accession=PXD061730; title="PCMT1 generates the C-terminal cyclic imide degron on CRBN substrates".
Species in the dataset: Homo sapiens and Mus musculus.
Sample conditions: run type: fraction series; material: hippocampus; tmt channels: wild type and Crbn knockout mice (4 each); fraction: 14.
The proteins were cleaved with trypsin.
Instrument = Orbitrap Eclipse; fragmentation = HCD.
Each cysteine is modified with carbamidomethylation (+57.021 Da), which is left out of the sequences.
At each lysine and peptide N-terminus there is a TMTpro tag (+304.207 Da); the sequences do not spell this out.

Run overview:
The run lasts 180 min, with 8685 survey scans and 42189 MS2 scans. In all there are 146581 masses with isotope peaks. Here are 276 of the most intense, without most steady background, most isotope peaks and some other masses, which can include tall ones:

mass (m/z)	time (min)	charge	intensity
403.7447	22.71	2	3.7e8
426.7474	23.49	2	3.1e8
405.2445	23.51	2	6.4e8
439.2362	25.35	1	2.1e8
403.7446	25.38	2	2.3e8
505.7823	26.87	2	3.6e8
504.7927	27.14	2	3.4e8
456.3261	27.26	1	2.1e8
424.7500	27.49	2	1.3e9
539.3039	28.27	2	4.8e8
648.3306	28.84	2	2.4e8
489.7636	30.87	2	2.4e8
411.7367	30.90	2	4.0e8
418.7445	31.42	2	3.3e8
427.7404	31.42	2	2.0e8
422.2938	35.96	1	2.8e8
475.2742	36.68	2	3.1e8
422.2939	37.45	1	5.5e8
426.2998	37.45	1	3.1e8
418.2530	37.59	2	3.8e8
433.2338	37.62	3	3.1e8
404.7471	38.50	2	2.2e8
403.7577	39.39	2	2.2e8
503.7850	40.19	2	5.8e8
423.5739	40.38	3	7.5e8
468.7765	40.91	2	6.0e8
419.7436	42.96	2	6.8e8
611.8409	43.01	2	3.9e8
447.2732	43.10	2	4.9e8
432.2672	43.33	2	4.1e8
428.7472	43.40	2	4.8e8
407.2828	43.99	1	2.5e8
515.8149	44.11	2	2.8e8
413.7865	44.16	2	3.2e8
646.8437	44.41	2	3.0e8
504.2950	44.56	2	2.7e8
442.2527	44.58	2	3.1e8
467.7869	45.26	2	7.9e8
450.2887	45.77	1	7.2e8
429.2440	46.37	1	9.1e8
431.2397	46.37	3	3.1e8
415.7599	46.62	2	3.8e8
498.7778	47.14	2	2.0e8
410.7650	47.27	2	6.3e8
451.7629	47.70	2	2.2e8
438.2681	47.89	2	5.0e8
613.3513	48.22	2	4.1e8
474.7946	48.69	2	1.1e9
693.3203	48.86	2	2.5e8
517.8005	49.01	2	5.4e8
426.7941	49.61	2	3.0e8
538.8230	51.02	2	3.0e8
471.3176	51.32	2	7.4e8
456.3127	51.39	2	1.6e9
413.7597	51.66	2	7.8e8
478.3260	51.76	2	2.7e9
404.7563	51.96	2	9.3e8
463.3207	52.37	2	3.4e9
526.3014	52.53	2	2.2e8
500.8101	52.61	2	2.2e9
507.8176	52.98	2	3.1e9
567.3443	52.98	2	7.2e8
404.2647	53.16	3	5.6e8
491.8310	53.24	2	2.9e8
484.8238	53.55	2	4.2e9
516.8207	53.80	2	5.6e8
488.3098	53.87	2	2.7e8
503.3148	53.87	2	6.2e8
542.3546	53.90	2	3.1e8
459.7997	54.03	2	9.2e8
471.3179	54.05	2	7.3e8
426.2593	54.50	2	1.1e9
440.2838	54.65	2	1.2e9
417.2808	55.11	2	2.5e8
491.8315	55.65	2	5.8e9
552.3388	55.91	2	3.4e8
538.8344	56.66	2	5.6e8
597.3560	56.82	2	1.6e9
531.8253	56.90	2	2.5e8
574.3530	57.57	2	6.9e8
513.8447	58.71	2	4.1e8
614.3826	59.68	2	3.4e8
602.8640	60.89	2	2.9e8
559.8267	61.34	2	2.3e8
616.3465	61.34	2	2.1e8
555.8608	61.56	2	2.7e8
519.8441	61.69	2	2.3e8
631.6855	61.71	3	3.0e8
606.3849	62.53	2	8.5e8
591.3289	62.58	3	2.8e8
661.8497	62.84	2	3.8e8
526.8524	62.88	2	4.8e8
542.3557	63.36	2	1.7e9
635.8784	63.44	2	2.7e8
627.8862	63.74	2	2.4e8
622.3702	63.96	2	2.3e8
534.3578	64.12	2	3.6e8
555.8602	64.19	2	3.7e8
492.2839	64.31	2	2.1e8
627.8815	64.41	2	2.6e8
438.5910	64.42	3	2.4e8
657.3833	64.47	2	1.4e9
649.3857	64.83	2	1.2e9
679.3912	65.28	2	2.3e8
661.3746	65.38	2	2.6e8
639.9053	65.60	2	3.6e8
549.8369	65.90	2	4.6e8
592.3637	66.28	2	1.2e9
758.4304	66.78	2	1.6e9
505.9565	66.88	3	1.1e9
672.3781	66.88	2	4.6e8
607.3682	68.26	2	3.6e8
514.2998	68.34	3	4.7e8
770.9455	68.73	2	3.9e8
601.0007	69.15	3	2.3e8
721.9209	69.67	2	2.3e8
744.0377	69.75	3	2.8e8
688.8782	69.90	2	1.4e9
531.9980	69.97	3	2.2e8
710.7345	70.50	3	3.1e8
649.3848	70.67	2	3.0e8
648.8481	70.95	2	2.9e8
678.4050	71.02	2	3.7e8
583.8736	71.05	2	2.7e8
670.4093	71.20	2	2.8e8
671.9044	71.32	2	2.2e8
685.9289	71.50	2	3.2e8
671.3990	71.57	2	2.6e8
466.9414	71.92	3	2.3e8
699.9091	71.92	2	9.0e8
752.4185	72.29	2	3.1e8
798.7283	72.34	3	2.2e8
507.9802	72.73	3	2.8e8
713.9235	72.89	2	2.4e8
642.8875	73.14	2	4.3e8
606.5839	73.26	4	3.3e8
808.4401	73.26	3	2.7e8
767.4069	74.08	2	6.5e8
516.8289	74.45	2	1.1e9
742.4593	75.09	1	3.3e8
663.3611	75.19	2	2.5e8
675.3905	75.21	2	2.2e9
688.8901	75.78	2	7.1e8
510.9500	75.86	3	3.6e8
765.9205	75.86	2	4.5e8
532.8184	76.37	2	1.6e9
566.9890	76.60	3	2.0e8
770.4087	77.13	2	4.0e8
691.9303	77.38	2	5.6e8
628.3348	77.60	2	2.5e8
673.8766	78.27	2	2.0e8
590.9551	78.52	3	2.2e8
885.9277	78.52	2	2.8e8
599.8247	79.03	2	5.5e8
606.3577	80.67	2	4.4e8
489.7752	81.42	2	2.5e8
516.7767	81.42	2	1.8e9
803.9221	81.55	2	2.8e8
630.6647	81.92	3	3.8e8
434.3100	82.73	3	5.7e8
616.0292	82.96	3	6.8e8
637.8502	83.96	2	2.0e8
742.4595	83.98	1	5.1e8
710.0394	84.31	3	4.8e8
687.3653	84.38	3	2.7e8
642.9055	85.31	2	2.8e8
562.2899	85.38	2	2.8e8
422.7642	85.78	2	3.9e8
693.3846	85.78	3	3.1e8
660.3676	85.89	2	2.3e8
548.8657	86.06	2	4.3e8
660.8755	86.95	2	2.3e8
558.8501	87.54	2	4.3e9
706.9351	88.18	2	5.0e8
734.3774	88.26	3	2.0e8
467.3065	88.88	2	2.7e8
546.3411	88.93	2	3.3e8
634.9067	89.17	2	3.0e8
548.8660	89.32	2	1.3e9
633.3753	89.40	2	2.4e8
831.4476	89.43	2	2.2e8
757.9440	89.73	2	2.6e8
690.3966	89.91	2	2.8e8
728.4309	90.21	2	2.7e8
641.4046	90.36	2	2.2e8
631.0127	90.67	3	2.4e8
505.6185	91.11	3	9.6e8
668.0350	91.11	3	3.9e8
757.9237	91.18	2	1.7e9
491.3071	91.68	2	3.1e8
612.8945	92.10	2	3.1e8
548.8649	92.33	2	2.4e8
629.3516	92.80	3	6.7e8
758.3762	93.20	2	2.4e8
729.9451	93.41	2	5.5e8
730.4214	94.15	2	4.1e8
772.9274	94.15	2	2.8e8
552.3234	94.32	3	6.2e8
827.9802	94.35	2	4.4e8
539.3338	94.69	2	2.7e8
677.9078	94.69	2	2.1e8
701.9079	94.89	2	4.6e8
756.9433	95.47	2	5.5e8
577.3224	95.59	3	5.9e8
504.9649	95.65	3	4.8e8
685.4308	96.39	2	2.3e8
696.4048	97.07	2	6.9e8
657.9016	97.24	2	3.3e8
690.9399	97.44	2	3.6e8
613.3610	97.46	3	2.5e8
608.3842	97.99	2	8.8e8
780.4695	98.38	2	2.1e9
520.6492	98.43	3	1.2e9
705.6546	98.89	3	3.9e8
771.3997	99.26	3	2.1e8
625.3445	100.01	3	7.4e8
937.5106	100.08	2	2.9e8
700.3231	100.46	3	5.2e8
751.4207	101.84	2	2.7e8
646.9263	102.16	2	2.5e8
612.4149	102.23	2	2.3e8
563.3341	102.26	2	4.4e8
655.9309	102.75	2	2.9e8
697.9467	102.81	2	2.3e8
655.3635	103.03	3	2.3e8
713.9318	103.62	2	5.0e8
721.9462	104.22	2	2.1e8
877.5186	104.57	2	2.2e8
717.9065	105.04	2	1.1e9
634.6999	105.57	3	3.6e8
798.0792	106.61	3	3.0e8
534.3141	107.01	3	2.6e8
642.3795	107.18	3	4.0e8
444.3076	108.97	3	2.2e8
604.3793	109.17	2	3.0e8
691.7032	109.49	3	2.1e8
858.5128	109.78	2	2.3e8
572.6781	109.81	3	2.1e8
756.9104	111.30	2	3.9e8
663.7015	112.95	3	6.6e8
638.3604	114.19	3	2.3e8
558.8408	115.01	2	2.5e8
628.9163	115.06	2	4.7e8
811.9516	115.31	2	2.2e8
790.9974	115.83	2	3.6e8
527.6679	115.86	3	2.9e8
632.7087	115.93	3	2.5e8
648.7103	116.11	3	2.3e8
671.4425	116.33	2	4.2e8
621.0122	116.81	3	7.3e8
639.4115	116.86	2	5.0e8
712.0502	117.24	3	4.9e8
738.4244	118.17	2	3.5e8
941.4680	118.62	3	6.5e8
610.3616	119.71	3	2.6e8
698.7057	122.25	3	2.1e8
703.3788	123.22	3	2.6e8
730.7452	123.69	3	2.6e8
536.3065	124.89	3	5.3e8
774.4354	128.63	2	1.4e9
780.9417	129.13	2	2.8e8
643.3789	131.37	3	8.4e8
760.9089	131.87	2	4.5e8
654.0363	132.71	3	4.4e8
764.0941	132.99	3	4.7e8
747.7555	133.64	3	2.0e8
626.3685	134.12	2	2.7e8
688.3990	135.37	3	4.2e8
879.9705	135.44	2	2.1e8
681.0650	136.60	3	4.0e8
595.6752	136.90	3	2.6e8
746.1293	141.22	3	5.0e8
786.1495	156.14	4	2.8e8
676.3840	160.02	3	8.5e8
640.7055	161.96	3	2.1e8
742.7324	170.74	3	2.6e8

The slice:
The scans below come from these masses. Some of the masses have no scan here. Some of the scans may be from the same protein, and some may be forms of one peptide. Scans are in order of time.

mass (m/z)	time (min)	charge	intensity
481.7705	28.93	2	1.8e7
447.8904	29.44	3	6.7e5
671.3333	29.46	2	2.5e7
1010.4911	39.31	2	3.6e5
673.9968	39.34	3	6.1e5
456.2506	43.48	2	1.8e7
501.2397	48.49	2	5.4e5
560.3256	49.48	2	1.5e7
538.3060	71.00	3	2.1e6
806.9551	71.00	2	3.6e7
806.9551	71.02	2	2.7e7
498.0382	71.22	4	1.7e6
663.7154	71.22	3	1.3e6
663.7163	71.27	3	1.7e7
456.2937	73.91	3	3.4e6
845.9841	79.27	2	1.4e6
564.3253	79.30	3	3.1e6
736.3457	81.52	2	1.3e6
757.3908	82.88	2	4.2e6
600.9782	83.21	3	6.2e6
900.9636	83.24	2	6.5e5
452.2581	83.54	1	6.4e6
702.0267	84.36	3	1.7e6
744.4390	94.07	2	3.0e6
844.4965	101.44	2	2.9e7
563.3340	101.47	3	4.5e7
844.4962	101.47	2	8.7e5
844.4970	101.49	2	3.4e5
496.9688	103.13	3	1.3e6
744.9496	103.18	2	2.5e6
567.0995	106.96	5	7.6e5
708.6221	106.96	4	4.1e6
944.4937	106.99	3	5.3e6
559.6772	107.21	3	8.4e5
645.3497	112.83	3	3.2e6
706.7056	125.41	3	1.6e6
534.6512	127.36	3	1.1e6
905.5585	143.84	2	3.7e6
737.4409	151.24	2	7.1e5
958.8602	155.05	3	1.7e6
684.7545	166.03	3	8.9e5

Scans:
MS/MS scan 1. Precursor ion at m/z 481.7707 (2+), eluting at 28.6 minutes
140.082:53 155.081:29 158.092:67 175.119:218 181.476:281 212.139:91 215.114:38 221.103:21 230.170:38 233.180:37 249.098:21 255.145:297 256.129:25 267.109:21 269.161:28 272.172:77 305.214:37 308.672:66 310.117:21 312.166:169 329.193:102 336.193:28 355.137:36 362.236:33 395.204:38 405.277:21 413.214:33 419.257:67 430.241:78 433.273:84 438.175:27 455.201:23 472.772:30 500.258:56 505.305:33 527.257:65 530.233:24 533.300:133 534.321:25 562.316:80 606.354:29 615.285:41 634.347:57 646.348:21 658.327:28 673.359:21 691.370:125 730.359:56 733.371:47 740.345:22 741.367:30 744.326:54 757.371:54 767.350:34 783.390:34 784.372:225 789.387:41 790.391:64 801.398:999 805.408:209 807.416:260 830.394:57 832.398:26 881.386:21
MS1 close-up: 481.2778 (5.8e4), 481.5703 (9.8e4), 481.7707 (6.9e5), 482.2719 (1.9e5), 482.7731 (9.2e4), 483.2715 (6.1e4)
Sequence: GGNTGPR
Posterior probability: 0.99
Protein: Zinc transporter SLC39A7 (Slc39a7, Q31125)
Annotated peaks: 175.119: y1 +R, 272.172: y2 +P, 329.193: y3 +G, 430.241: y4 +T, 362.236: b1 +G, 419.257: b2 +G, 533.300: b3 +N, 634.347: b4 +T, 691.370: b5 +G, 158.092: y1-NH3, 255.145: y2-NH3, 312.166: y3-NH3, 413.214: y4-NH3, 527.257: y5-NH3, 673.359: b5-H2O, 505.305: a3, 606.354: a4, 256.129: TGP internal, 305.214: cleaved tag

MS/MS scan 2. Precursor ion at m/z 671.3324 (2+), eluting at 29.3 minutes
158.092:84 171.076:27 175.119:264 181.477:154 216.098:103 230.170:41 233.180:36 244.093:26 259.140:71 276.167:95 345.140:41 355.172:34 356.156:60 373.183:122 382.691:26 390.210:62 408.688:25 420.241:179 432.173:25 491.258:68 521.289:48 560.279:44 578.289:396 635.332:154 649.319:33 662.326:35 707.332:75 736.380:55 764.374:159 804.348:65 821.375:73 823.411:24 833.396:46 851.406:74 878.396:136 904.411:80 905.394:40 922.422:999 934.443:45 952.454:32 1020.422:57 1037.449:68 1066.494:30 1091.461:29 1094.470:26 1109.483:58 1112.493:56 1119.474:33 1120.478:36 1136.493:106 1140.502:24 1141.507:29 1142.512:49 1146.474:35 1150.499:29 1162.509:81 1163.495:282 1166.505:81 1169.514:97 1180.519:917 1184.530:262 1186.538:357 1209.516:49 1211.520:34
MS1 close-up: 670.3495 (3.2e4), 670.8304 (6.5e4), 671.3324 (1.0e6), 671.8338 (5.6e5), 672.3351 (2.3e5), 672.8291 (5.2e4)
Sequence: DTNESTNTR
Posterior probability: 0.99
Protein: Transmembrane emp24 domain-containing protein 10 (Tmed10, Q9D1D4)
Annotated peaks: 175.119: y1 +R, 276.167: y2 +T, 390.210: y3 +N, 491.258: y4 +T, 578.289: y5 +S, 707.332: y6 +E, 821.375: y7 +N, 922.422: y8 +T, 420.241: b1 +D, 521.289: b2 +T, 635.332: b3 +N, 764.374: b4 +E, 851.406: b5 +S, 952.454: b6 +T, 1066.494: b7 +N, 158.092: y1-NH3, 259.140: y2-NH3, 373.183: y3-NH3, 560.279: y5-H2O, 804.348: y7-NH3, 904.411: y8-H2O, 905.394: y8-NH3, 833.396: b5-H2O, 934.443: b6-H2O, 736.380: a4, 823.411: a5, 662.326: prec-H2O++, 216.098: TN internal, 244.093: NE internal, 345.140: TNE internal, 432.173: TNES internal

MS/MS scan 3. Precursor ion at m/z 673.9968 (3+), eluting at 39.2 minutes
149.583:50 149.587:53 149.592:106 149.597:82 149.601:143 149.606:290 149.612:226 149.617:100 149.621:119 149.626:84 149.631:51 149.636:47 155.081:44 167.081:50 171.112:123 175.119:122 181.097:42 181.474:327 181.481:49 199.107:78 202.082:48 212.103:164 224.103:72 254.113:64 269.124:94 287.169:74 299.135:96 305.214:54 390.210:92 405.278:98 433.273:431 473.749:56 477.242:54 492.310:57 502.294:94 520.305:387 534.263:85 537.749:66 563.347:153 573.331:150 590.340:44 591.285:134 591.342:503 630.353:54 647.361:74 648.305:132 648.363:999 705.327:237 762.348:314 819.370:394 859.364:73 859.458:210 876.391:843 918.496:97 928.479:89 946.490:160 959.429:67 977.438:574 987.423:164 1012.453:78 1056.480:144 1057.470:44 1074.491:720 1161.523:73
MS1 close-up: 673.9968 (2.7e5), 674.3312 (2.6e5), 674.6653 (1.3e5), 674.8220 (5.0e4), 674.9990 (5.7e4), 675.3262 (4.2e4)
Sequence: QSAGPNSPTGGGGGGGSGGTR
Posterior probability: 0.99
Protein: Zinc finger SWIM domain-containing protein 8 (Zswim8, Q3UHH1)
Annotated peaks: 175.119: y1 +R, 390.210: y4 +GGT, 477.242: y5 +S, 534.263: y6 +G, 591.285: y7 +G, 648.305: y8 +G, 705.327: y9 +G, 762.348: y10 +G, 819.370: y11 +G, 876.391: y12 +G, 977.438: y13 +T, 1074.491: y14 +P, 537.749: y14++, 1161.523: y15 +S, 433.273: b1 +Q, 520.305: b2 +S, 591.342: b3 +A, 648.363: b4 +G, 859.458: b6 +PN, 946.490: b7 +S, 859.364: y12-NH3, 959.429: y13-H2O, 1056.480: y14-H2O, 1057.470: y14-NH3, 502.294: b2-H2O, 573.331: b3-H2O, 630.353: b4-H2O, 928.479: b7-H2O, 405.278: a1, 492.310: a2, 563.347: a3, 918.496: a7, 155.081: GP internal, 171.112: PT-CO internal, 181.097: PT-H2O internal, 199.107: PT internal, 202.082: NS internal, 212.103: PN internal, 269.124: GPN internal, 299.135: PNS internal, 305.214: cleaved tag

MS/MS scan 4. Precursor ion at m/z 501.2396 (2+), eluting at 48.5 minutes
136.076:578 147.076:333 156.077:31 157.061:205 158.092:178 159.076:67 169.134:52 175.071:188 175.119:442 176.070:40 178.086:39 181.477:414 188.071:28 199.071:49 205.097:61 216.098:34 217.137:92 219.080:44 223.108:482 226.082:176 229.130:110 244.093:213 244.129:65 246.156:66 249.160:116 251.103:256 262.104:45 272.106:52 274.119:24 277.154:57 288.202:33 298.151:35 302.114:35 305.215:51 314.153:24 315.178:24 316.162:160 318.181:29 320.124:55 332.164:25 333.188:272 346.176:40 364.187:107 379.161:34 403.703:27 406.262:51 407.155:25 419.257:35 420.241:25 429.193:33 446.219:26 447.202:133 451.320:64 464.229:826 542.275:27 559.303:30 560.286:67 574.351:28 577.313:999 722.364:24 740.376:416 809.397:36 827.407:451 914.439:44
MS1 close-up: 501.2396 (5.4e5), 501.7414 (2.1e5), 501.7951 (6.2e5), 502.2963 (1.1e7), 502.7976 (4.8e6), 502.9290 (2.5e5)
Sequence: unknown

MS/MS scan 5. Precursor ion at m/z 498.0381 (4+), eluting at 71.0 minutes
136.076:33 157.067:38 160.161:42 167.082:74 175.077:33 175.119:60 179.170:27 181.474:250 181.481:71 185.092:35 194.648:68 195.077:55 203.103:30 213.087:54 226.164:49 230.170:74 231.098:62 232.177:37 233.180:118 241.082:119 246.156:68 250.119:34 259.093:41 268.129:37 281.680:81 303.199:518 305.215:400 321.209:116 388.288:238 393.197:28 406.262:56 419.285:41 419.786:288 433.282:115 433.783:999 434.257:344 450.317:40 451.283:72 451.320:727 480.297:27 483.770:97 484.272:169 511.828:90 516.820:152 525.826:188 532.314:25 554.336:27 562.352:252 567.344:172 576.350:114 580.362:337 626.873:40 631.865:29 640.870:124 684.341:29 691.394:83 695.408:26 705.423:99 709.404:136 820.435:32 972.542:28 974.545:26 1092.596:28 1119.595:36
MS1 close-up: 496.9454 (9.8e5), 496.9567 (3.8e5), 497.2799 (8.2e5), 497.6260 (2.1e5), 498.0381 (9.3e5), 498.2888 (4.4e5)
Sequence: EKPSTEEEK
Posterior probability: 0.99
Protein: Zinc transporter SLC39A7 (Slc39a7, Q31125)
Annotated peaks: 451.320: y1 +K, 226.164: y1++, 580.362: y2 +E, 709.404: y3 +E, 434.257: b1 +E, 433.783: b2++ +K, 525.826: b4++ +PS, 576.350: b5++ +T, 640.870: b6++ +E, 562.352: y2-H2O, 281.680: y2-H2O++, 691.394: y3-H2O, 820.435: y4-H2O, 516.820: b4-H2O++, 567.344: b5-H2O++, 631.865: b6-H2O++, 406.262: a1, 167.082: PS-H2O internal, 185.092: PS internal, 203.103: TE-CO internal, 213.087: TE-H2O internal, 231.098: TE internal, 241.082: EE-H2O internal, 259.093: EE internal, 305.215: cleaved tag

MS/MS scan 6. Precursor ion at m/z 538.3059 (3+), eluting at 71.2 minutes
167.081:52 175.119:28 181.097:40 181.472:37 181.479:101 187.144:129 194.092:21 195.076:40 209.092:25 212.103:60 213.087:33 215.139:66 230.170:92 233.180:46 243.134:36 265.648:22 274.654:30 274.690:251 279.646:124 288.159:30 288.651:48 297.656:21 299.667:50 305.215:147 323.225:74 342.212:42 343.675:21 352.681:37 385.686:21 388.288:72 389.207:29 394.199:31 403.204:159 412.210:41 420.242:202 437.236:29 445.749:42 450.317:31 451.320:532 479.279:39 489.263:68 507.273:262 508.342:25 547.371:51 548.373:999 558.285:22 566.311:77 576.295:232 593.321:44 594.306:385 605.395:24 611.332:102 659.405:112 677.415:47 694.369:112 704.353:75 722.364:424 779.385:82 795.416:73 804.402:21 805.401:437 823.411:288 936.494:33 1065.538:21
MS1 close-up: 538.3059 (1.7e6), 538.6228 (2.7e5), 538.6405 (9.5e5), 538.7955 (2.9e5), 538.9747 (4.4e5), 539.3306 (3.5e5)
Sequence: DSSQTLEPK
Posterior probability: 0.99
Protein: Synaptojanin-1 (Synj1, Q8CHC4)
Annotated peaks: 451.320: y1 +K, 548.373: y2 +P, 274.690: y2++, 677.415: y3 +E, 420.242: b1 +D, 507.273: b2 +S, 594.306: b3 +S, 722.364: b4 +Q, 823.411: b5 +T, 936.494: b6 +L, 1065.538: b7 +E, 659.405: y3-H2O, 489.263: b2-H2O, 576.295: b3-H2O, 704.353: b4-H2O, 805.401: b5-H2O, 479.279: a2, 566.311: a3, 694.369: a4, 795.416: a5, 187.144: TL-CO internal, 215.139: TL internal, 243.134: LE internal, 305.215: cleaved tag

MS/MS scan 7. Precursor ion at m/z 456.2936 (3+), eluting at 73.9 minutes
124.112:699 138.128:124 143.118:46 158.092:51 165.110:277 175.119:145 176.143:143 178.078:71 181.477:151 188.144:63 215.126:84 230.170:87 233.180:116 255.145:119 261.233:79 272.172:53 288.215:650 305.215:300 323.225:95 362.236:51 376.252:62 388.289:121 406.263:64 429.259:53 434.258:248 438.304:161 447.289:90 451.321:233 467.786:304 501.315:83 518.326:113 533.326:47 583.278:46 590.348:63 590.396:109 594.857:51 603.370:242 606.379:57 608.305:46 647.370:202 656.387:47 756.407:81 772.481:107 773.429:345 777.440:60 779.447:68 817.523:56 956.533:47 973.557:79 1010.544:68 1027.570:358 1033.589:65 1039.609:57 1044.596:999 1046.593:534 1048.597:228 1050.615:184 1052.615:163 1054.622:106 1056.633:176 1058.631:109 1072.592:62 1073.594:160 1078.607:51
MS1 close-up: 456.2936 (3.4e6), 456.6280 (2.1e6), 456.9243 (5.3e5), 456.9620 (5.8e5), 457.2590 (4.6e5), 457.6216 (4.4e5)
Sequence: EVGGLRK
Posterior probability: 0.90
Protein: Zinc transporter SLC39A7 (Slc39a7, Q31125)
Annotated peaks: 451.321: y1 +K, 434.258: b1 +E, 533.326: b2 +V, 590.348: b3 +G, 647.370: b4 +G, 590.396: y2-NH3, 817.523: y5-NH3, 406.263: a1, 305.215: cleaved tag

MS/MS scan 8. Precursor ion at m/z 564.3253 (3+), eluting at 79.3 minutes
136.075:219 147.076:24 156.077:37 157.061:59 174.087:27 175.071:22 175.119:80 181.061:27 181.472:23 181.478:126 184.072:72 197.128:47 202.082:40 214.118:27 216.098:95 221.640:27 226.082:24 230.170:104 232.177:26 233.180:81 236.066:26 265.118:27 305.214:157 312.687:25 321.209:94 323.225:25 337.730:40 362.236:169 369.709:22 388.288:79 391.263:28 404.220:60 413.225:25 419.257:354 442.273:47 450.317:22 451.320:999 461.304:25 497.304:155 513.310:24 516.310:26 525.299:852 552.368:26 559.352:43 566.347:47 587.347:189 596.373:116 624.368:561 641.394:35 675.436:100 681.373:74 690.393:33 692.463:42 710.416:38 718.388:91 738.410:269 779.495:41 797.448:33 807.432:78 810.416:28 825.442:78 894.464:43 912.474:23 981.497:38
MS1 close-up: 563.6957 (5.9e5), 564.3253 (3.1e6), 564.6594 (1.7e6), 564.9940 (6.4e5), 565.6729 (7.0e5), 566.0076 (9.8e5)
Sequence: GYVNSSSQIK
Posterior probability: 0.99
Protein: WD repeat-containing protein 44 (Wdr44, Q6NVE8)
Annotated peaks: 451.320: y1 +K, 692.463: y3 +QI, 779.495: y4 +S, 362.236: b1 +G, 525.299: b2 +Y, 624.368: b3 +V, 738.410: b4 +N, 825.442: b5 +S, 912.474: b6 +S, 675.436: y3-NH3, 807.432: b5-H2O, 894.464: b6-H2O, 981.497: b7-H2O, 497.304: a2, 596.373: a3, 710.416: a4, 797.448: a5, 147.076: SS-CO internal, 157.061: SS-H2O internal, 174.087: NS-CO internal, 175.071: SS internal, 184.072: NS-H2O internal, 202.082: NS internal, 214.118: VN internal, 216.098: SQ internal, 136.075: imm Y, 305.214: cleaved tag

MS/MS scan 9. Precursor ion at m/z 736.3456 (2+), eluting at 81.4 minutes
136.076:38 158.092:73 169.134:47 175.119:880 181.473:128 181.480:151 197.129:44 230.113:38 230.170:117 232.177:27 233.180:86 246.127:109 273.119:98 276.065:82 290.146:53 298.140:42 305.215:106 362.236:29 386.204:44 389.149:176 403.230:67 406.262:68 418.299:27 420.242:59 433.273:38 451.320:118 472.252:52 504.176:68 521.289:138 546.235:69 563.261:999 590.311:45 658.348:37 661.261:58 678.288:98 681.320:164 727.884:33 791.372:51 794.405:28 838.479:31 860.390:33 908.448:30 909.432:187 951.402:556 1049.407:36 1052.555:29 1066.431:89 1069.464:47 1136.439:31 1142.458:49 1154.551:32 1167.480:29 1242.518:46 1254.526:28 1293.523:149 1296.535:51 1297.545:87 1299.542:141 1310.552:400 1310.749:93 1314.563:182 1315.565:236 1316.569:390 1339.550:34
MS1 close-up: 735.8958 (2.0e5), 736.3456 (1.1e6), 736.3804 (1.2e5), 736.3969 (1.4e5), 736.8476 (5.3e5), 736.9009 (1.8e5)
Sequence: TN[Deamidated]CLDCLDR
Posterior probability: 0.99
Protein: Synaptojanin-1 (Synj1, Q8CHC4)
Annotated peaks: 175.119: y1 +R, 290.146: y2 +D, 403.230: y3 +L, 563.261: y4 +C, 678.288: y5 +D, 791.372: y6 +L, 951.402: y7 +C, 1066.431: y8 +N[Deamidated], 406.262: b1 +T, 521.289: b2 +N[Deamidated], 681.320: b3 +C, 794.405: b4 +L, 909.432: b5 +D, 1069.464: b6 +C, 158.092: y1-NH3, 273.119: y2-NH3, 386.204: y3-NH3, 546.235: y4-NH3, 661.261: y5-NH3, 1049.407: y8-NH3, 276.065: N[Deamidated]C internal, 389.149: N[Deamidated]CL internal, 504.176: N[Deamidated]CLD internal, 305.215: cleaved tag

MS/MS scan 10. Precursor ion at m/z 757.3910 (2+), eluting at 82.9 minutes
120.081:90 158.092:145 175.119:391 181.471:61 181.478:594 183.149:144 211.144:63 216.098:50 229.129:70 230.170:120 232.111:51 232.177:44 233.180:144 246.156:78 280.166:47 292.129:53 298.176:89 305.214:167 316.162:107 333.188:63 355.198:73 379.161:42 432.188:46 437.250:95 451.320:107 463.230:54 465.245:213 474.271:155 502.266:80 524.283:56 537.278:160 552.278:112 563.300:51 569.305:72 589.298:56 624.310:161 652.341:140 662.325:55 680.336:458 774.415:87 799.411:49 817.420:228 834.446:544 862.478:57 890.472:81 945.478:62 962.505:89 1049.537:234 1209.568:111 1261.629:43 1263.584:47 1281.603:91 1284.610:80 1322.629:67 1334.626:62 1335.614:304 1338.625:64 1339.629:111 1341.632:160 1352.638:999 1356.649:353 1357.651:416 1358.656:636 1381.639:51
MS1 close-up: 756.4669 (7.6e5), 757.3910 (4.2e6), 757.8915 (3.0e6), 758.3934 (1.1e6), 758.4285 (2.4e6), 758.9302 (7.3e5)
Sequence: CSQPLSGFSAR
Posterior probability: 0.99
Protein: Phosphatidylinositol-3,5-bisphosphate 3-phosphatase MTMR6 (Mtmr6, Q8VE11)
Annotated peaks: 175.119: y1 +R, 246.156: y2 +A, 333.188: y3 +S, 537.278: y5 +GF, 624.310: y6 +S, 834.446: y8 +PL, 962.505: y9 +Q, 1049.537: y10 +S, 465.245: b1 +C, 552.278: b2 +S, 680.336: b3 +Q, 890.472: b5 +PL, 158.092: y1-NH3, 229.129: y2-NH3, 316.162: y3-NH3, 463.230: y4-NH3, 817.420: y8-NH3, 945.478: y9-NH3, 662.325: b3-H2O, 1322.629: b10-NH3, 437.250: a1, 524.283: a2, 652.341: a3, 862.478: a5, 280.166: PLS-H2O internal, 292.129: SGF internal, 298.176: PLS internal, 355.198: PLSG internal, 379.161: SGFS internal, 502.266: PLSGF internal, 589.298: PLSGFS internal, 120.081: imm F, 305.214: cleaved tag

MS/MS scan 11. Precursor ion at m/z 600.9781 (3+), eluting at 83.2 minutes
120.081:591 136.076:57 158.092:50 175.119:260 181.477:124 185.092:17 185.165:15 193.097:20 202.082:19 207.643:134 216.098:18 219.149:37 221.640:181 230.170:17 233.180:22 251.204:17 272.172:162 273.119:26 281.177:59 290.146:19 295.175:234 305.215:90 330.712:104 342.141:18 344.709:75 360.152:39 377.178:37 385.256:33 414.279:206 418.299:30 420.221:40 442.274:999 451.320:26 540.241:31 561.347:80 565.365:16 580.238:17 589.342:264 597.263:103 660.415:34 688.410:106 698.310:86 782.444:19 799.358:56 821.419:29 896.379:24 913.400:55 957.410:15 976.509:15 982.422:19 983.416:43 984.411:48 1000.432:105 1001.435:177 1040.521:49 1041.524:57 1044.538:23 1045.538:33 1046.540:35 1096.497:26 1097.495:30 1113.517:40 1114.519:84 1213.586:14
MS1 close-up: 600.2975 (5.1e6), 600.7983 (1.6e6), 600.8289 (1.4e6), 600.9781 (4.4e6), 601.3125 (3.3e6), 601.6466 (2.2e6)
Sequence: HFVISNTTGYSDR
Posterior probability: 0.99
Protein: Protein farnesyltransferase/geranylgeranyltransferase type-1 subunit alpha (Fnta, Q61239)
Annotated peaks: 175.119: y1 +R, 290.146: y2 +D, 377.178: y3 +S, 540.241: y4 +Y, 597.263: y5 +G, 698.310: y6 +T, 799.358: y7 +T, 913.400: y8 +N, 1000.432: y9 +S, 1113.517: y10 +I, 442.274: b1 +H, 221.640: b1++, 589.342: b2 +F, 295.175: b2++, 688.410: b3 +V, 344.709: b3++, 158.092: y1-NH3, 273.119: y2-NH3, 360.152: y3-NH3, 580.238: y5-NH3, 896.379: y8-NH3, 982.422: y9-H2O, 983.416: y9-NH3, 1096.497: y10-NH3, 414.279: a1, 561.347: a2, 660.415: a3, 202.082: SN internal, 216.098: NT internal, 120.081: imm F, 136.076: imm Y, 305.215: cleaved tag, 1097.495: y10-NH3 13C

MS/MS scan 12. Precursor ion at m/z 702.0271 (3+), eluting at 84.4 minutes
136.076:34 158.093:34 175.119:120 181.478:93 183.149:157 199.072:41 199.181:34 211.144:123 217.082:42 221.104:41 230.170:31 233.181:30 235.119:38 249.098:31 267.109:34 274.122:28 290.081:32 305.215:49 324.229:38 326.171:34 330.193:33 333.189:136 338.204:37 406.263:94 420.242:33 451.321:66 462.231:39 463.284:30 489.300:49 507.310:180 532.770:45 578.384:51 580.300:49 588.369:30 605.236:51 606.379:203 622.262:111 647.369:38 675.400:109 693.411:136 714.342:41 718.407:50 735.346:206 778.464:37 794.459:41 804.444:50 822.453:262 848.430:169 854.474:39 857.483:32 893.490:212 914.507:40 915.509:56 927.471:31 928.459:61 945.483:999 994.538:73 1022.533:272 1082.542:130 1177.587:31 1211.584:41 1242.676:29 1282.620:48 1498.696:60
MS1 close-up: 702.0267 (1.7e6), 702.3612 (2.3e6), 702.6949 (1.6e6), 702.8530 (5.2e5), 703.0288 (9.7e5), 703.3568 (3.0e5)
Sequence: TTVSEAEHPLLCEGTR
Posterior probability: 0.99
Protein: Zinc finger SWIM domain-containing protein 8 (Zswim8, Q3UHH1)
Annotated peaks: 175.119: y1 +R, 333.189: y3 +GT, 462.231: y4 +E, 622.262: y5 +C, 735.346: y6 +L, 848.430: y7 +L, 945.483: y8 +P, 1082.542: y9 +H, 1211.584: y10 +E, 1282.620: y11 +A, 1498.696: y13 +SE, 406.263: b1 +T, 507.310: b2 +T, 606.379: b3 +V, 693.411: b4 +S, 822.453: b5 +E, 893.490: b6 +A, 1022.533: b7 +E, 580.300: b8++ +H, 158.093: y1-NH3, 605.236: y5-NH3, 927.471: y8-H2O, 928.459: y8-NH3, 532.770: y9-H2O++, 489.300: b2-H2O, 588.369: b3-H2O, 675.400: b4-H2O, 804.444: b5-H2O, 578.384: a3, 794.459: a5, 994.538: a7, 183.149: PL-CO internal, 199.072: SE-H2O internal, 211.144: PL internal, 217.082: SE internal, 235.119: HP internal, 249.098: EH-H2O internal, 267.109: EH internal, 274.122: LC internal, 290.081: CE internal, 324.229: PLL internal, 305.215: cleaved tag

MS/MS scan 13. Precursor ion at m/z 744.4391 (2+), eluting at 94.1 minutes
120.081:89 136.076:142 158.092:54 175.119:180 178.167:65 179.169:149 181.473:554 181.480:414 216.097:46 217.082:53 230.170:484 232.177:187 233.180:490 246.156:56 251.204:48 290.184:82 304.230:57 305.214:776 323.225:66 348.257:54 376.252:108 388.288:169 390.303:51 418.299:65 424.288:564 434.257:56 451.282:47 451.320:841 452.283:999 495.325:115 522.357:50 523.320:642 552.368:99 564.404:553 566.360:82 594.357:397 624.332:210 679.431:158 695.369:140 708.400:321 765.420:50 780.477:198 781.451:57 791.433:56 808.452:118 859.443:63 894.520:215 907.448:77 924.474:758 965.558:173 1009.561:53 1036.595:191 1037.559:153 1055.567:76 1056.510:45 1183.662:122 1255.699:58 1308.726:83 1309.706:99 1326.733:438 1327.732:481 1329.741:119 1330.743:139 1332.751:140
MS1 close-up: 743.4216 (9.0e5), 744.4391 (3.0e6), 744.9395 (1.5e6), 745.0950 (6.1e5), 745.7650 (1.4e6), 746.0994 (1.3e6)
Sequence: FAANTDLK
Posterior probability: 0.99
Protein: ADP-dependent glucokinase (Adpgk, Q8VDL4)
Annotated peaks: 451.320: y1 +K, 564.404: y2 +L, 679.431: y3 +D, 780.477: y4 +T, 894.520: y5 +N, 965.558: y6 +A, 1036.595: y7 +A, 452.283: b1 +F, 523.320: b2 +A, 594.357: b3 +A, 708.400: b4 +N, 924.474: b6 +TD, 1037.559: b7 +L, 791.433: b5-H2O, 907.448: b6-NH3, 424.288: a1, 495.325: a2, 566.360: a3, 1009.561: a7, 216.097: NT internal, 217.082: TD internal, 120.081: imm F, 305.214: cleaved tag

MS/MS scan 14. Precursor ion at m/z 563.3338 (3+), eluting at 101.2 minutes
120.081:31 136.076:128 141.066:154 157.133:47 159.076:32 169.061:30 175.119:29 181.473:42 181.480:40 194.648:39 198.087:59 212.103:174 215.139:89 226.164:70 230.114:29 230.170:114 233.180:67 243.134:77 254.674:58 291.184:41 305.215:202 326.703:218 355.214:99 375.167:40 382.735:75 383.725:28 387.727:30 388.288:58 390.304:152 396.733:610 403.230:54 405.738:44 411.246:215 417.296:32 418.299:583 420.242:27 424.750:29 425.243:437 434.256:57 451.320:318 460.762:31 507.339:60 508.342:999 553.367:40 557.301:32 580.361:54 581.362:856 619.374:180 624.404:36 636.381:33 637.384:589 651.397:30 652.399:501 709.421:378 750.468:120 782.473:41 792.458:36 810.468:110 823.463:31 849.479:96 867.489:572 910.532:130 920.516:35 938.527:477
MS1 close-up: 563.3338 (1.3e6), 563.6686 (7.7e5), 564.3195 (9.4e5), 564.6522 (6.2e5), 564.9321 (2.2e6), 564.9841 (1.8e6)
Sequence: IYAGTGALEGK
Posterior probability: 0.99
Protein: Synaptojanin-1 (Synj1, Q8CHC4)
Annotated peaks: 451.320: y1 +K, 226.164: y1++, 508.342: y2 +G, 254.674: y2++, 637.384: y3 +E, 750.468: y4 +L, 418.299: b1 +I, 581.362: b2 +Y, 652.399: b3 +A, 709.421: b4 +G, 810.468: b5 +T, 867.489: b6 +G, 938.527: b7 +A, 619.374: y3-H2O, 792.458: b5-H2O, 849.479: b6-H2O, 920.516: b7-H2O, 390.304: a1, 553.367: a2, 624.404: a3, 782.473: a5, 910.532: a7, 141.066: GT-H2O internal, 159.076: GT internal, 212.103: AGT-H2O internal, 215.139: LE-CO internal, 230.114: AGT internal, 243.134: LE internal, 136.076: imm Y, 305.215: cleaved tag

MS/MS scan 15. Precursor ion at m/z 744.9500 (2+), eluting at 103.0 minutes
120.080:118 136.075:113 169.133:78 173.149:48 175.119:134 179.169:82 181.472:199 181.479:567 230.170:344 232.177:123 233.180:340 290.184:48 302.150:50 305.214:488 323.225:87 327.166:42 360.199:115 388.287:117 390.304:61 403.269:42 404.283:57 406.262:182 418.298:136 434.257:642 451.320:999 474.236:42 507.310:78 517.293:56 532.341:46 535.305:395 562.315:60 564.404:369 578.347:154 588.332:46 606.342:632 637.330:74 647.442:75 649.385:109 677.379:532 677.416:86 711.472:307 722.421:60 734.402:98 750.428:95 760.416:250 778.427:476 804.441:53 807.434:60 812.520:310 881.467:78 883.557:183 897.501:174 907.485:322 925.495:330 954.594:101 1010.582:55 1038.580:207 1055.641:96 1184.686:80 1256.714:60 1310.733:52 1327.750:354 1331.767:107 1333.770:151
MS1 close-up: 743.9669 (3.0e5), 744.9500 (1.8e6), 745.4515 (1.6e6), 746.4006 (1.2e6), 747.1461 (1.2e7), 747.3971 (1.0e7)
Sequence: ETAATFLK
Posterior probability: 0.99
Protein: Nuclear protein localization protein 4 homolog (Nploc4, P60670)
Annotated peaks: 451.320: y1 +K, 564.404: y2 +L, 711.472: y3 +F, 812.520: y4 +T, 883.557: y5 +A, 954.594: y6 +A, 1055.641: y7 +T, 434.257: b1 +E, 535.305: b2 +T, 606.342: b3 +A, 677.379: b4 +A, 778.427: b5 +T, 925.495: b6 +F, 1038.580: b7 +L, 517.293: b2-H2O, 588.332: b3-H2O, 760.416: b5-H2O, 907.485: b6-H2O, 406.262: a1, 507.310: a2, 578.347: a3, 649.385: a4, 750.428: a5, 897.501: a6, 1010.582: a7, 120.080: imm F, 305.214: cleaved tag

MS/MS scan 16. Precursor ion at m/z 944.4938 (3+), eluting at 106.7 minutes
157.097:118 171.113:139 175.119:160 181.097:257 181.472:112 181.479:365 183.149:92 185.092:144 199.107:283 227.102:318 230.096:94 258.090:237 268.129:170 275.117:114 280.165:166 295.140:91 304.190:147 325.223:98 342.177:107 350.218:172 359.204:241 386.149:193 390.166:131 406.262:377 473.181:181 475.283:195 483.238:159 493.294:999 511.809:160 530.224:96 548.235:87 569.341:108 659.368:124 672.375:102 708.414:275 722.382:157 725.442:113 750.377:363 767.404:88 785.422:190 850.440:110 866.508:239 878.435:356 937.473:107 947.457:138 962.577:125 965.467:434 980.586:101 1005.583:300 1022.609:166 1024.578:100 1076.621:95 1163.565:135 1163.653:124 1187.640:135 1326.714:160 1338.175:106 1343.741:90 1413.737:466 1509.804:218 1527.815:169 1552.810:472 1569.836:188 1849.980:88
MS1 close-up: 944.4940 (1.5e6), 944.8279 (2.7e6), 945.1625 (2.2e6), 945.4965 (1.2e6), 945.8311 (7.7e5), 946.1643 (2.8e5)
Sequence: TSPCQSPTVPEYSAPSLPIRPSR
Posterior probability: 0.99
Protein: Synaptojanin-1 (Synj1, Q8CHC4)
Annotated peaks: 175.119: y1 +R, 359.204: y3 +PS, 725.442: y6 +PIR, 1022.609: y9 +PSL, 511.809: y9++, 1343.741: y12 +YSA, 672.375: y12++, 1569.836: y14 +PE, 785.422: y14++, 406.262: b1 +T, 493.294: b2 +S, 750.377: b4 +PC, 878.435: b5 +Q, 965.467: b6 +S, 1163.565: b8 +PT, 342.177: y3-NH3, 708.414: y6-NH3, 1005.583: y9-NH3, 1076.621: y10-NH3, 1163.653: y11-NH3, 1326.714: y12-NH3, 1552.810: y14-NH3, 1849.980: y17-NH3, 475.283: b2-H2O, 947.457: b6-H2O, 722.382: a4, 850.440: a5, 937.473: a6, 157.097: SP-CO internal, 171.113: PT-CO internal, 181.097: PT-H2O internal, 185.092: SP internal, 199.107: PT internal, 227.102: PE internal, 230.096: PC-CO internal, 258.090: PC internal, 386.149: PCQ internal, 390.166: PEY internal, 473.181: SPCQ internal, 548.235: PEYSA internal

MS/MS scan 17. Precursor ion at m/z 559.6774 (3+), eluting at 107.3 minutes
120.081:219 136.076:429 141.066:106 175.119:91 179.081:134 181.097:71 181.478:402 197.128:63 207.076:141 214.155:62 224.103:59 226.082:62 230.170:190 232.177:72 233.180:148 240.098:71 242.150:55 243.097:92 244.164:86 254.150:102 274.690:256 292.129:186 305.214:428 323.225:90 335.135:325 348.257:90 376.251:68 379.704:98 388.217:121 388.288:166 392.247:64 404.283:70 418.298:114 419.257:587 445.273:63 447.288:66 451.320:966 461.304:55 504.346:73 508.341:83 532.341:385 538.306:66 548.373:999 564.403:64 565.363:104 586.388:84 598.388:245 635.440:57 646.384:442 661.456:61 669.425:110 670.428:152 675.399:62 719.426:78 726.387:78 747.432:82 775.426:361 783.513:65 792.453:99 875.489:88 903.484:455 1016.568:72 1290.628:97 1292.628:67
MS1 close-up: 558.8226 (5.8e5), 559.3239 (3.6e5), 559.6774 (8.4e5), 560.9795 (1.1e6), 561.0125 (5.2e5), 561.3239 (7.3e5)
Sequence: NLNEQLLPK
Posterior probability: 0.99
Protein: Nck-associated protein 1-like (Nckap1l, Q8K1X4)
Annotated peaks: 451.320: y1 +K, 548.373: y2 +P, 274.690: y2++, 661.456: y3 +L, 419.257: b1 +N, 532.341: b2 +L, 646.384: b3 +N, 775.426: b4 +E, 903.484: b5 +Q, 1016.568: b6 +L, 504.346: a2, 747.432: a4, 875.489: a5, 214.155: QL-CO internal, 242.150: QL internal, 305.214: cleaved tag

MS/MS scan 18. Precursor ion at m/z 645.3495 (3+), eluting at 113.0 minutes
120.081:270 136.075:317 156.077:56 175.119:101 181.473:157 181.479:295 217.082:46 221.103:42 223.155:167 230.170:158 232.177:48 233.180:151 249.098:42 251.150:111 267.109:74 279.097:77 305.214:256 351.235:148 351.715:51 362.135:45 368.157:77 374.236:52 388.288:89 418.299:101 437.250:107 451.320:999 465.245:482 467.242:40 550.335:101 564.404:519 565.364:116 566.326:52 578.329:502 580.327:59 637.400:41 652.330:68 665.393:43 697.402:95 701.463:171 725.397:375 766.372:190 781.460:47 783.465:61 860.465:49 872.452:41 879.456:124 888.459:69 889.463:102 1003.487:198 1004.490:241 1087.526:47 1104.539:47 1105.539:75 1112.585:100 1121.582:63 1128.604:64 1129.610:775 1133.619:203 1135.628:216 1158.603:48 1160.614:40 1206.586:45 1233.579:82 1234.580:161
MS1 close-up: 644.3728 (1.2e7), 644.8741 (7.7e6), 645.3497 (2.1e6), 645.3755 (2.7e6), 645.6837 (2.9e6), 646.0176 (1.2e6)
Sequence: CIFYDTEHLK
Posterior probability: 0.99
Protein: WD repeat-containing protein 44 (Wdr44, Q6NVE8)
Annotated peaks: 451.320: y1 +K, 564.404: y2 +L, 701.463: y3 +H, 351.235: y3++, 465.245: b1 +C, 578.329: b2 +I, 725.397: b3 +F, 888.459: b4 +Y, 1003.487: b5 +D, 1104.539: b6 +T, 1233.579: b7 +E, 437.250: a1, 550.335: a2, 697.402: a3, 860.465: a4, 217.082: DT internal, 223.155: HL-CO internal, 249.098: EH-H2O internal, 251.150: HL internal, 267.109: EH internal, 279.097: YD internal, 368.157: TEH internal, 120.081: imm F, 136.075: imm Y, 305.214: cleaved tag, 1004.490: b5 13C

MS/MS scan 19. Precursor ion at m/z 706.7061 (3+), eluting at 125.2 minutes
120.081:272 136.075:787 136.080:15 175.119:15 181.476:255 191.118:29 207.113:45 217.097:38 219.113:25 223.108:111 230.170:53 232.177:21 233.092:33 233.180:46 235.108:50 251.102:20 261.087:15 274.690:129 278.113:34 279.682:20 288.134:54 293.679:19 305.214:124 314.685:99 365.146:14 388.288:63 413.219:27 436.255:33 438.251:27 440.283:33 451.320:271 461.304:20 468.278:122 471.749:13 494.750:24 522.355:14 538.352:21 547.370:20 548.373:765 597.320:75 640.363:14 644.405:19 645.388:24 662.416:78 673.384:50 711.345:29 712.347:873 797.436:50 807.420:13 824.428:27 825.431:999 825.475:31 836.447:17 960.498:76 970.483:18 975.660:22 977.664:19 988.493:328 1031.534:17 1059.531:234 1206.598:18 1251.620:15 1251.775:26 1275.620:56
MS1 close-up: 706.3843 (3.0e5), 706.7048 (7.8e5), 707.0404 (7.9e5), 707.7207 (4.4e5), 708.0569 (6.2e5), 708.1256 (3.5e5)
Sequence: YEDLYAFSYNPK
Posterior probability: 0.99
Protein: Phosphatidylinositol-3,5-bisphosphate 3-phosphatase MTMR6 (Mtmr6, Q8VE11)
Annotated peaks: 451.320: y1 +K, 548.373: y2 +P, 274.690: y2++, 662.416: y3 +N, 825.475: y4 +Y, 468.278: b1 +Y, 597.320: b2 +E, 712.347: b3 +D, 825.431: b4 +L, 988.493: b5 +Y, 1059.531: b6 +A, 1206.598: b7 +F, 644.405: y3-H2O, 645.388: y3-NH3, 807.420: b4-H2O, 970.483: b5-H2O, 1275.620: b8-H2O, 440.283: a1, 797.436: a4, 960.498: a5, 1031.534: a6, 191.118: AF-CO internal, 207.113: YA-CO internal, 219.113: AF internal, 223.108: SY-CO internal, 233.092: SY-H2O internal, 235.108: YA internal, 251.102: SY internal, 278.113: YN internal, 365.146: SYN internal, 120.081: imm F, 136.075: imm Y, 305.214: cleaved tag

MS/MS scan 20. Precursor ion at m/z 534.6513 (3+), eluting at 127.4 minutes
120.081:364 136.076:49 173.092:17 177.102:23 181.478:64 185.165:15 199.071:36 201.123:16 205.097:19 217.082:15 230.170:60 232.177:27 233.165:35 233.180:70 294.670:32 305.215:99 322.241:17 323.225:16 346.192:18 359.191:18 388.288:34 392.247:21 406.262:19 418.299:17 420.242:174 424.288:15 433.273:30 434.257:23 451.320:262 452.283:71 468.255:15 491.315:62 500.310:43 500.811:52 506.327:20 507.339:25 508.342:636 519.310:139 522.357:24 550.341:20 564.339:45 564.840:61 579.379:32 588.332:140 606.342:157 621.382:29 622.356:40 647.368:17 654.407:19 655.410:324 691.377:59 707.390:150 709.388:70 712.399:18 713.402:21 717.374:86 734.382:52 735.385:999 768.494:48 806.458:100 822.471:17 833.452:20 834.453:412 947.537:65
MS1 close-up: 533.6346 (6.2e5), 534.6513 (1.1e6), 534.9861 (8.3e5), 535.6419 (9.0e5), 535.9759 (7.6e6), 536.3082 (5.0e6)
Sequence: DVSEVLFGK
Posterior probability: 0.99
Protein: Arylsulfatase G (Arsg, Q3TYD4)
Annotated peaks: 451.320: y1 +K, 508.342: y2 +G, 655.410: y3 +F, 768.494: y4 +L, 420.242: b1 +D, 519.310: b2 +V, 606.342: b3 +S, 735.385: b4 +E, 834.453: b5 +V, 947.537: b6 +L, 588.332: b3-H2O, 717.374: b4-H2O, 392.247: a1, 491.315: a2, 707.390: a4, 806.458: a5, 177.102: FG-CO internal, 199.071: SE-H2O internal, 205.097: FG internal, 217.082: SE internal, 120.081: imm F, 305.215: cleaved tag

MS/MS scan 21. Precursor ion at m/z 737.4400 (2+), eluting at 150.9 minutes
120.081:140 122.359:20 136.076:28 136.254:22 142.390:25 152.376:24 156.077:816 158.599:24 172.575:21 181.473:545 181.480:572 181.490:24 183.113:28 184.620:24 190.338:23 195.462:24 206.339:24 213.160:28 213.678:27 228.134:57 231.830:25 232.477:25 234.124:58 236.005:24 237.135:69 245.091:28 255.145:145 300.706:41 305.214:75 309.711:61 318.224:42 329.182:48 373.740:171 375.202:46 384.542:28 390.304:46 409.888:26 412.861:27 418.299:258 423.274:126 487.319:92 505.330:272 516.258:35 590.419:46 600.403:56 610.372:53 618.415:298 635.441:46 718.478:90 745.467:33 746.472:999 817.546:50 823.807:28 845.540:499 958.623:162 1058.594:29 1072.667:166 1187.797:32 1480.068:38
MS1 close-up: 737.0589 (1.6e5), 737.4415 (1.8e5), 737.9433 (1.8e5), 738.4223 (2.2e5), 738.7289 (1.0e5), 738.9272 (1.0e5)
Sequence: no confident match

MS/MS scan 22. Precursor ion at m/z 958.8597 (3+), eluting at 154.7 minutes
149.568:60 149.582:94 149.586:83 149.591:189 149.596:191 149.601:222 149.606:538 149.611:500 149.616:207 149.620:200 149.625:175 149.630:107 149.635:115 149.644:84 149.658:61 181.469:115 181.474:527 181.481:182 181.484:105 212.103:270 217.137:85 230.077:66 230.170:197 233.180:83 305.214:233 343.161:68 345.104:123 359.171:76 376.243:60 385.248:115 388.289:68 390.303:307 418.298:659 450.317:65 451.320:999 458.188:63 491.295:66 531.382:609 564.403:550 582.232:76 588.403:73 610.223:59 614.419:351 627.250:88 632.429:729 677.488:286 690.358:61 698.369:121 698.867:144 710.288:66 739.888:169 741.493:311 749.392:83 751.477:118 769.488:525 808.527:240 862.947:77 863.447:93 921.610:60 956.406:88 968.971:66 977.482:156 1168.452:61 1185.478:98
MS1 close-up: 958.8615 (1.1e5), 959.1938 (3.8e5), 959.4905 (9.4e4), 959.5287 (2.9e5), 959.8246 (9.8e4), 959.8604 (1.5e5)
Sequence: none found

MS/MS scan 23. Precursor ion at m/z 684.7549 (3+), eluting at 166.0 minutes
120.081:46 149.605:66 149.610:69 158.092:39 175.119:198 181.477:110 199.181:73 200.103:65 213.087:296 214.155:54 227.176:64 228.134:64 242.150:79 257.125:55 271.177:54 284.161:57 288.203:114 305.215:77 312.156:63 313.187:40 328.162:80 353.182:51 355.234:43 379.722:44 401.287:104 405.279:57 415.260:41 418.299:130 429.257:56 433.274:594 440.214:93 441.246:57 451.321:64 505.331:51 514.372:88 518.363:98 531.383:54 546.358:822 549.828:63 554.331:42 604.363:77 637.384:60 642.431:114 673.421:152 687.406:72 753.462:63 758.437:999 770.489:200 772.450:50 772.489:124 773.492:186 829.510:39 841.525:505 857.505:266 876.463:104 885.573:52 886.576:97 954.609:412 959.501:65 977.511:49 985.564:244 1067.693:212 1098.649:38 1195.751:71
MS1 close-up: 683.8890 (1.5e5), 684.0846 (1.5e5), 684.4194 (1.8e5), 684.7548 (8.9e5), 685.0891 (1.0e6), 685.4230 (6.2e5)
Sequence: QLPDVQLLAQQLLLR
Posterior probability: 0.99
Protein: Prostaglandin G/H synthase 1 (Ptgs1, P22437)
Annotated peaks: 175.119: y1 +R, 288.203: y2 +L, 401.287: y3 +L, 514.372: y4 +L, 642.431: y5 +Q, 770.489: y6 +Q, 841.525: y7 +A, 954.609: y8 +L, 1067.693: y9 +L, 1195.751: y10 +Q, 433.274: b1 +Q, 546.358: b2 +L, 758.437: b4 +PD, 857.505: b5 +V, 985.564: b6 +Q, 1098.649: b7 +L, 158.092: y1-NH3, 271.177: y2-NH3, 753.462: y6-NH3, 405.279: a1, 518.363: a2, 829.510: a5, 199.181: LL-CO internal, 200.103: AQ internal, 213.087: PD internal, 214.155: QL-CO internal, 227.176: LL internal, 228.134: VQ internal, 242.150: QL internal, 257.125: QQ internal, 312.156: PDV internal, 313.187: LAQ internal, 328.162: AQQ internal, 355.234: QLL internal, 440.214: PDVQ internal, 441.246: LAQQ internal, 305.215: cleaved tag

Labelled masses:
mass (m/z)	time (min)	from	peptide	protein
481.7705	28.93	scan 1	GGNTGPR	Slc39a7
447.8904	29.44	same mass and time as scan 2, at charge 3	DTNESTNTR	Tmed10
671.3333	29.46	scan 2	DTNESTNTR	Tmed10
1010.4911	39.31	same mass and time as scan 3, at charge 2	QSAGPNSPTGGGGGGGSGGTR	Zswim8
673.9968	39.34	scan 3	QSAGPNSPTGGGGGGGSGGTR	Zswim8
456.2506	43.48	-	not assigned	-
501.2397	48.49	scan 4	not assigned	-
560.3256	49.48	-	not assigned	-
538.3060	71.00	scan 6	DSSQTLEPK	Synj1
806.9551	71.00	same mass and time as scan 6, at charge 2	DSSQTLEPK	Synj1
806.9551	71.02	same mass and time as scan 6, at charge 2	DSSQTLEPK	Synj1
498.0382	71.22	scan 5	EKPSTEEEK	Slc39a7
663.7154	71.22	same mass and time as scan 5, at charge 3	EKPSTEEEK	Slc39a7
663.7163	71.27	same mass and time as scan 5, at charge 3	EKPSTEEEK	Slc39a7
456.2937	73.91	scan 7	EVGGLRK	Slc39a7
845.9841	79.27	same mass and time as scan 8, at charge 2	GYVNSSSQIK	Wdr44
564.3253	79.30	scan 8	GYVNSSSQIK	Wdr44
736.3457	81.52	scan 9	TN[Deamidated]CLDCLDR	Synj1
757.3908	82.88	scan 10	CSQPLSGFSAR	Mtmr6
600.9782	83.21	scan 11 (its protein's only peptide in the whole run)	HFVISNTTGYSDR	Fnta (rests on one peptide)
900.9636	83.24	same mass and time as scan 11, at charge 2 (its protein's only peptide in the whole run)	HFVISNTTGYSDR	Fnta (rests on one peptide)
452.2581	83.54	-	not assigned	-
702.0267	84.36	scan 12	TTVSEAEHPLLCEGTR	Zswim8
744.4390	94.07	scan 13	FAANTDLK	Adpgk
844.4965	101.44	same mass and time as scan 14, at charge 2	IYAGTGALEGK	Synj1
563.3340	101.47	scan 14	IYAGTGALEGK	Synj1
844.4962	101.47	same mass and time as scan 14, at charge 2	IYAGTGALEGK	Synj1
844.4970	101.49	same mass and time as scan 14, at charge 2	IYAGTGALEGK	Synj1
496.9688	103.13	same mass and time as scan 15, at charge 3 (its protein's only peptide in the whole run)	ETAATFLK	Nploc4 (rests on one peptide)
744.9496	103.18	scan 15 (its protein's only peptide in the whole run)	ETAATFLK	Nploc4 (rests on one peptide)
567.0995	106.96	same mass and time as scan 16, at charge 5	TSPCQSPTVPEYSAPSLPIRPSR	Synj1
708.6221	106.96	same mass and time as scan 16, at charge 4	TSPCQSPTVPEYSAPSLPIRPSR	Synj1
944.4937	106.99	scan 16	TSPCQSPTVPEYSAPSLPIRPSR	Synj1
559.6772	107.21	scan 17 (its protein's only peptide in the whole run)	NLNEQLLPK	Nckap1l (rests on one peptide)
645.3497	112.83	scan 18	CIFYDTEHLK	Wdr44
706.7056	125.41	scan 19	YEDLYAFSYNPK	Mtmr6
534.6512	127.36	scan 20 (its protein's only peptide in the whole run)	DVSEVLFGK	Arsg (rests on one peptide)
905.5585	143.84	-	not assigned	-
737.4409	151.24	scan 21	not assigned	-
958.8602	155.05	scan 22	not assigned	-
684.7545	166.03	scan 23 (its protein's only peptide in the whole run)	QLPDVQLLAQQLLLR	Ptgs1 (rests on one peptide)

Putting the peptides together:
- Scans 1, 5 and 7: 3 peptides of Zinc transporter SLC39A7 (Slc39a7, Q31125). These scans cover residues 280-295 and 298-304 of its 476 residues.
- Scans 3 and 12: 2 peptides of Zinc finger SWIM domain-containing protein 8 (Zswim8, Q3UHH1). These scans cover residues 47-67 and 970-985 of its 1832 residues.
- Scans 6, 9, 14 and 16: 4 peptides of Synaptojanin-1 (Synj1, Q8CHC4). These scans cover residues 381-389, 439-449, 1048-1070 and 1095-1103 of its 1574 residues.
- Scans 8 and 18: 2 peptides of WD repeat-containing protein 44 (Wdr44, Q6NVE8). These scans cover residues 718-727 and 784-793 of its 915 residues.
- Scans 10 and 19: 2 peptides of Phosphatidylinositol-3,5-bisphosphate 3-phosphatase MTMR6 (Mtmr6, Q8VE11). These scans cover residues 104-115 and 203-213 of its 617 residues.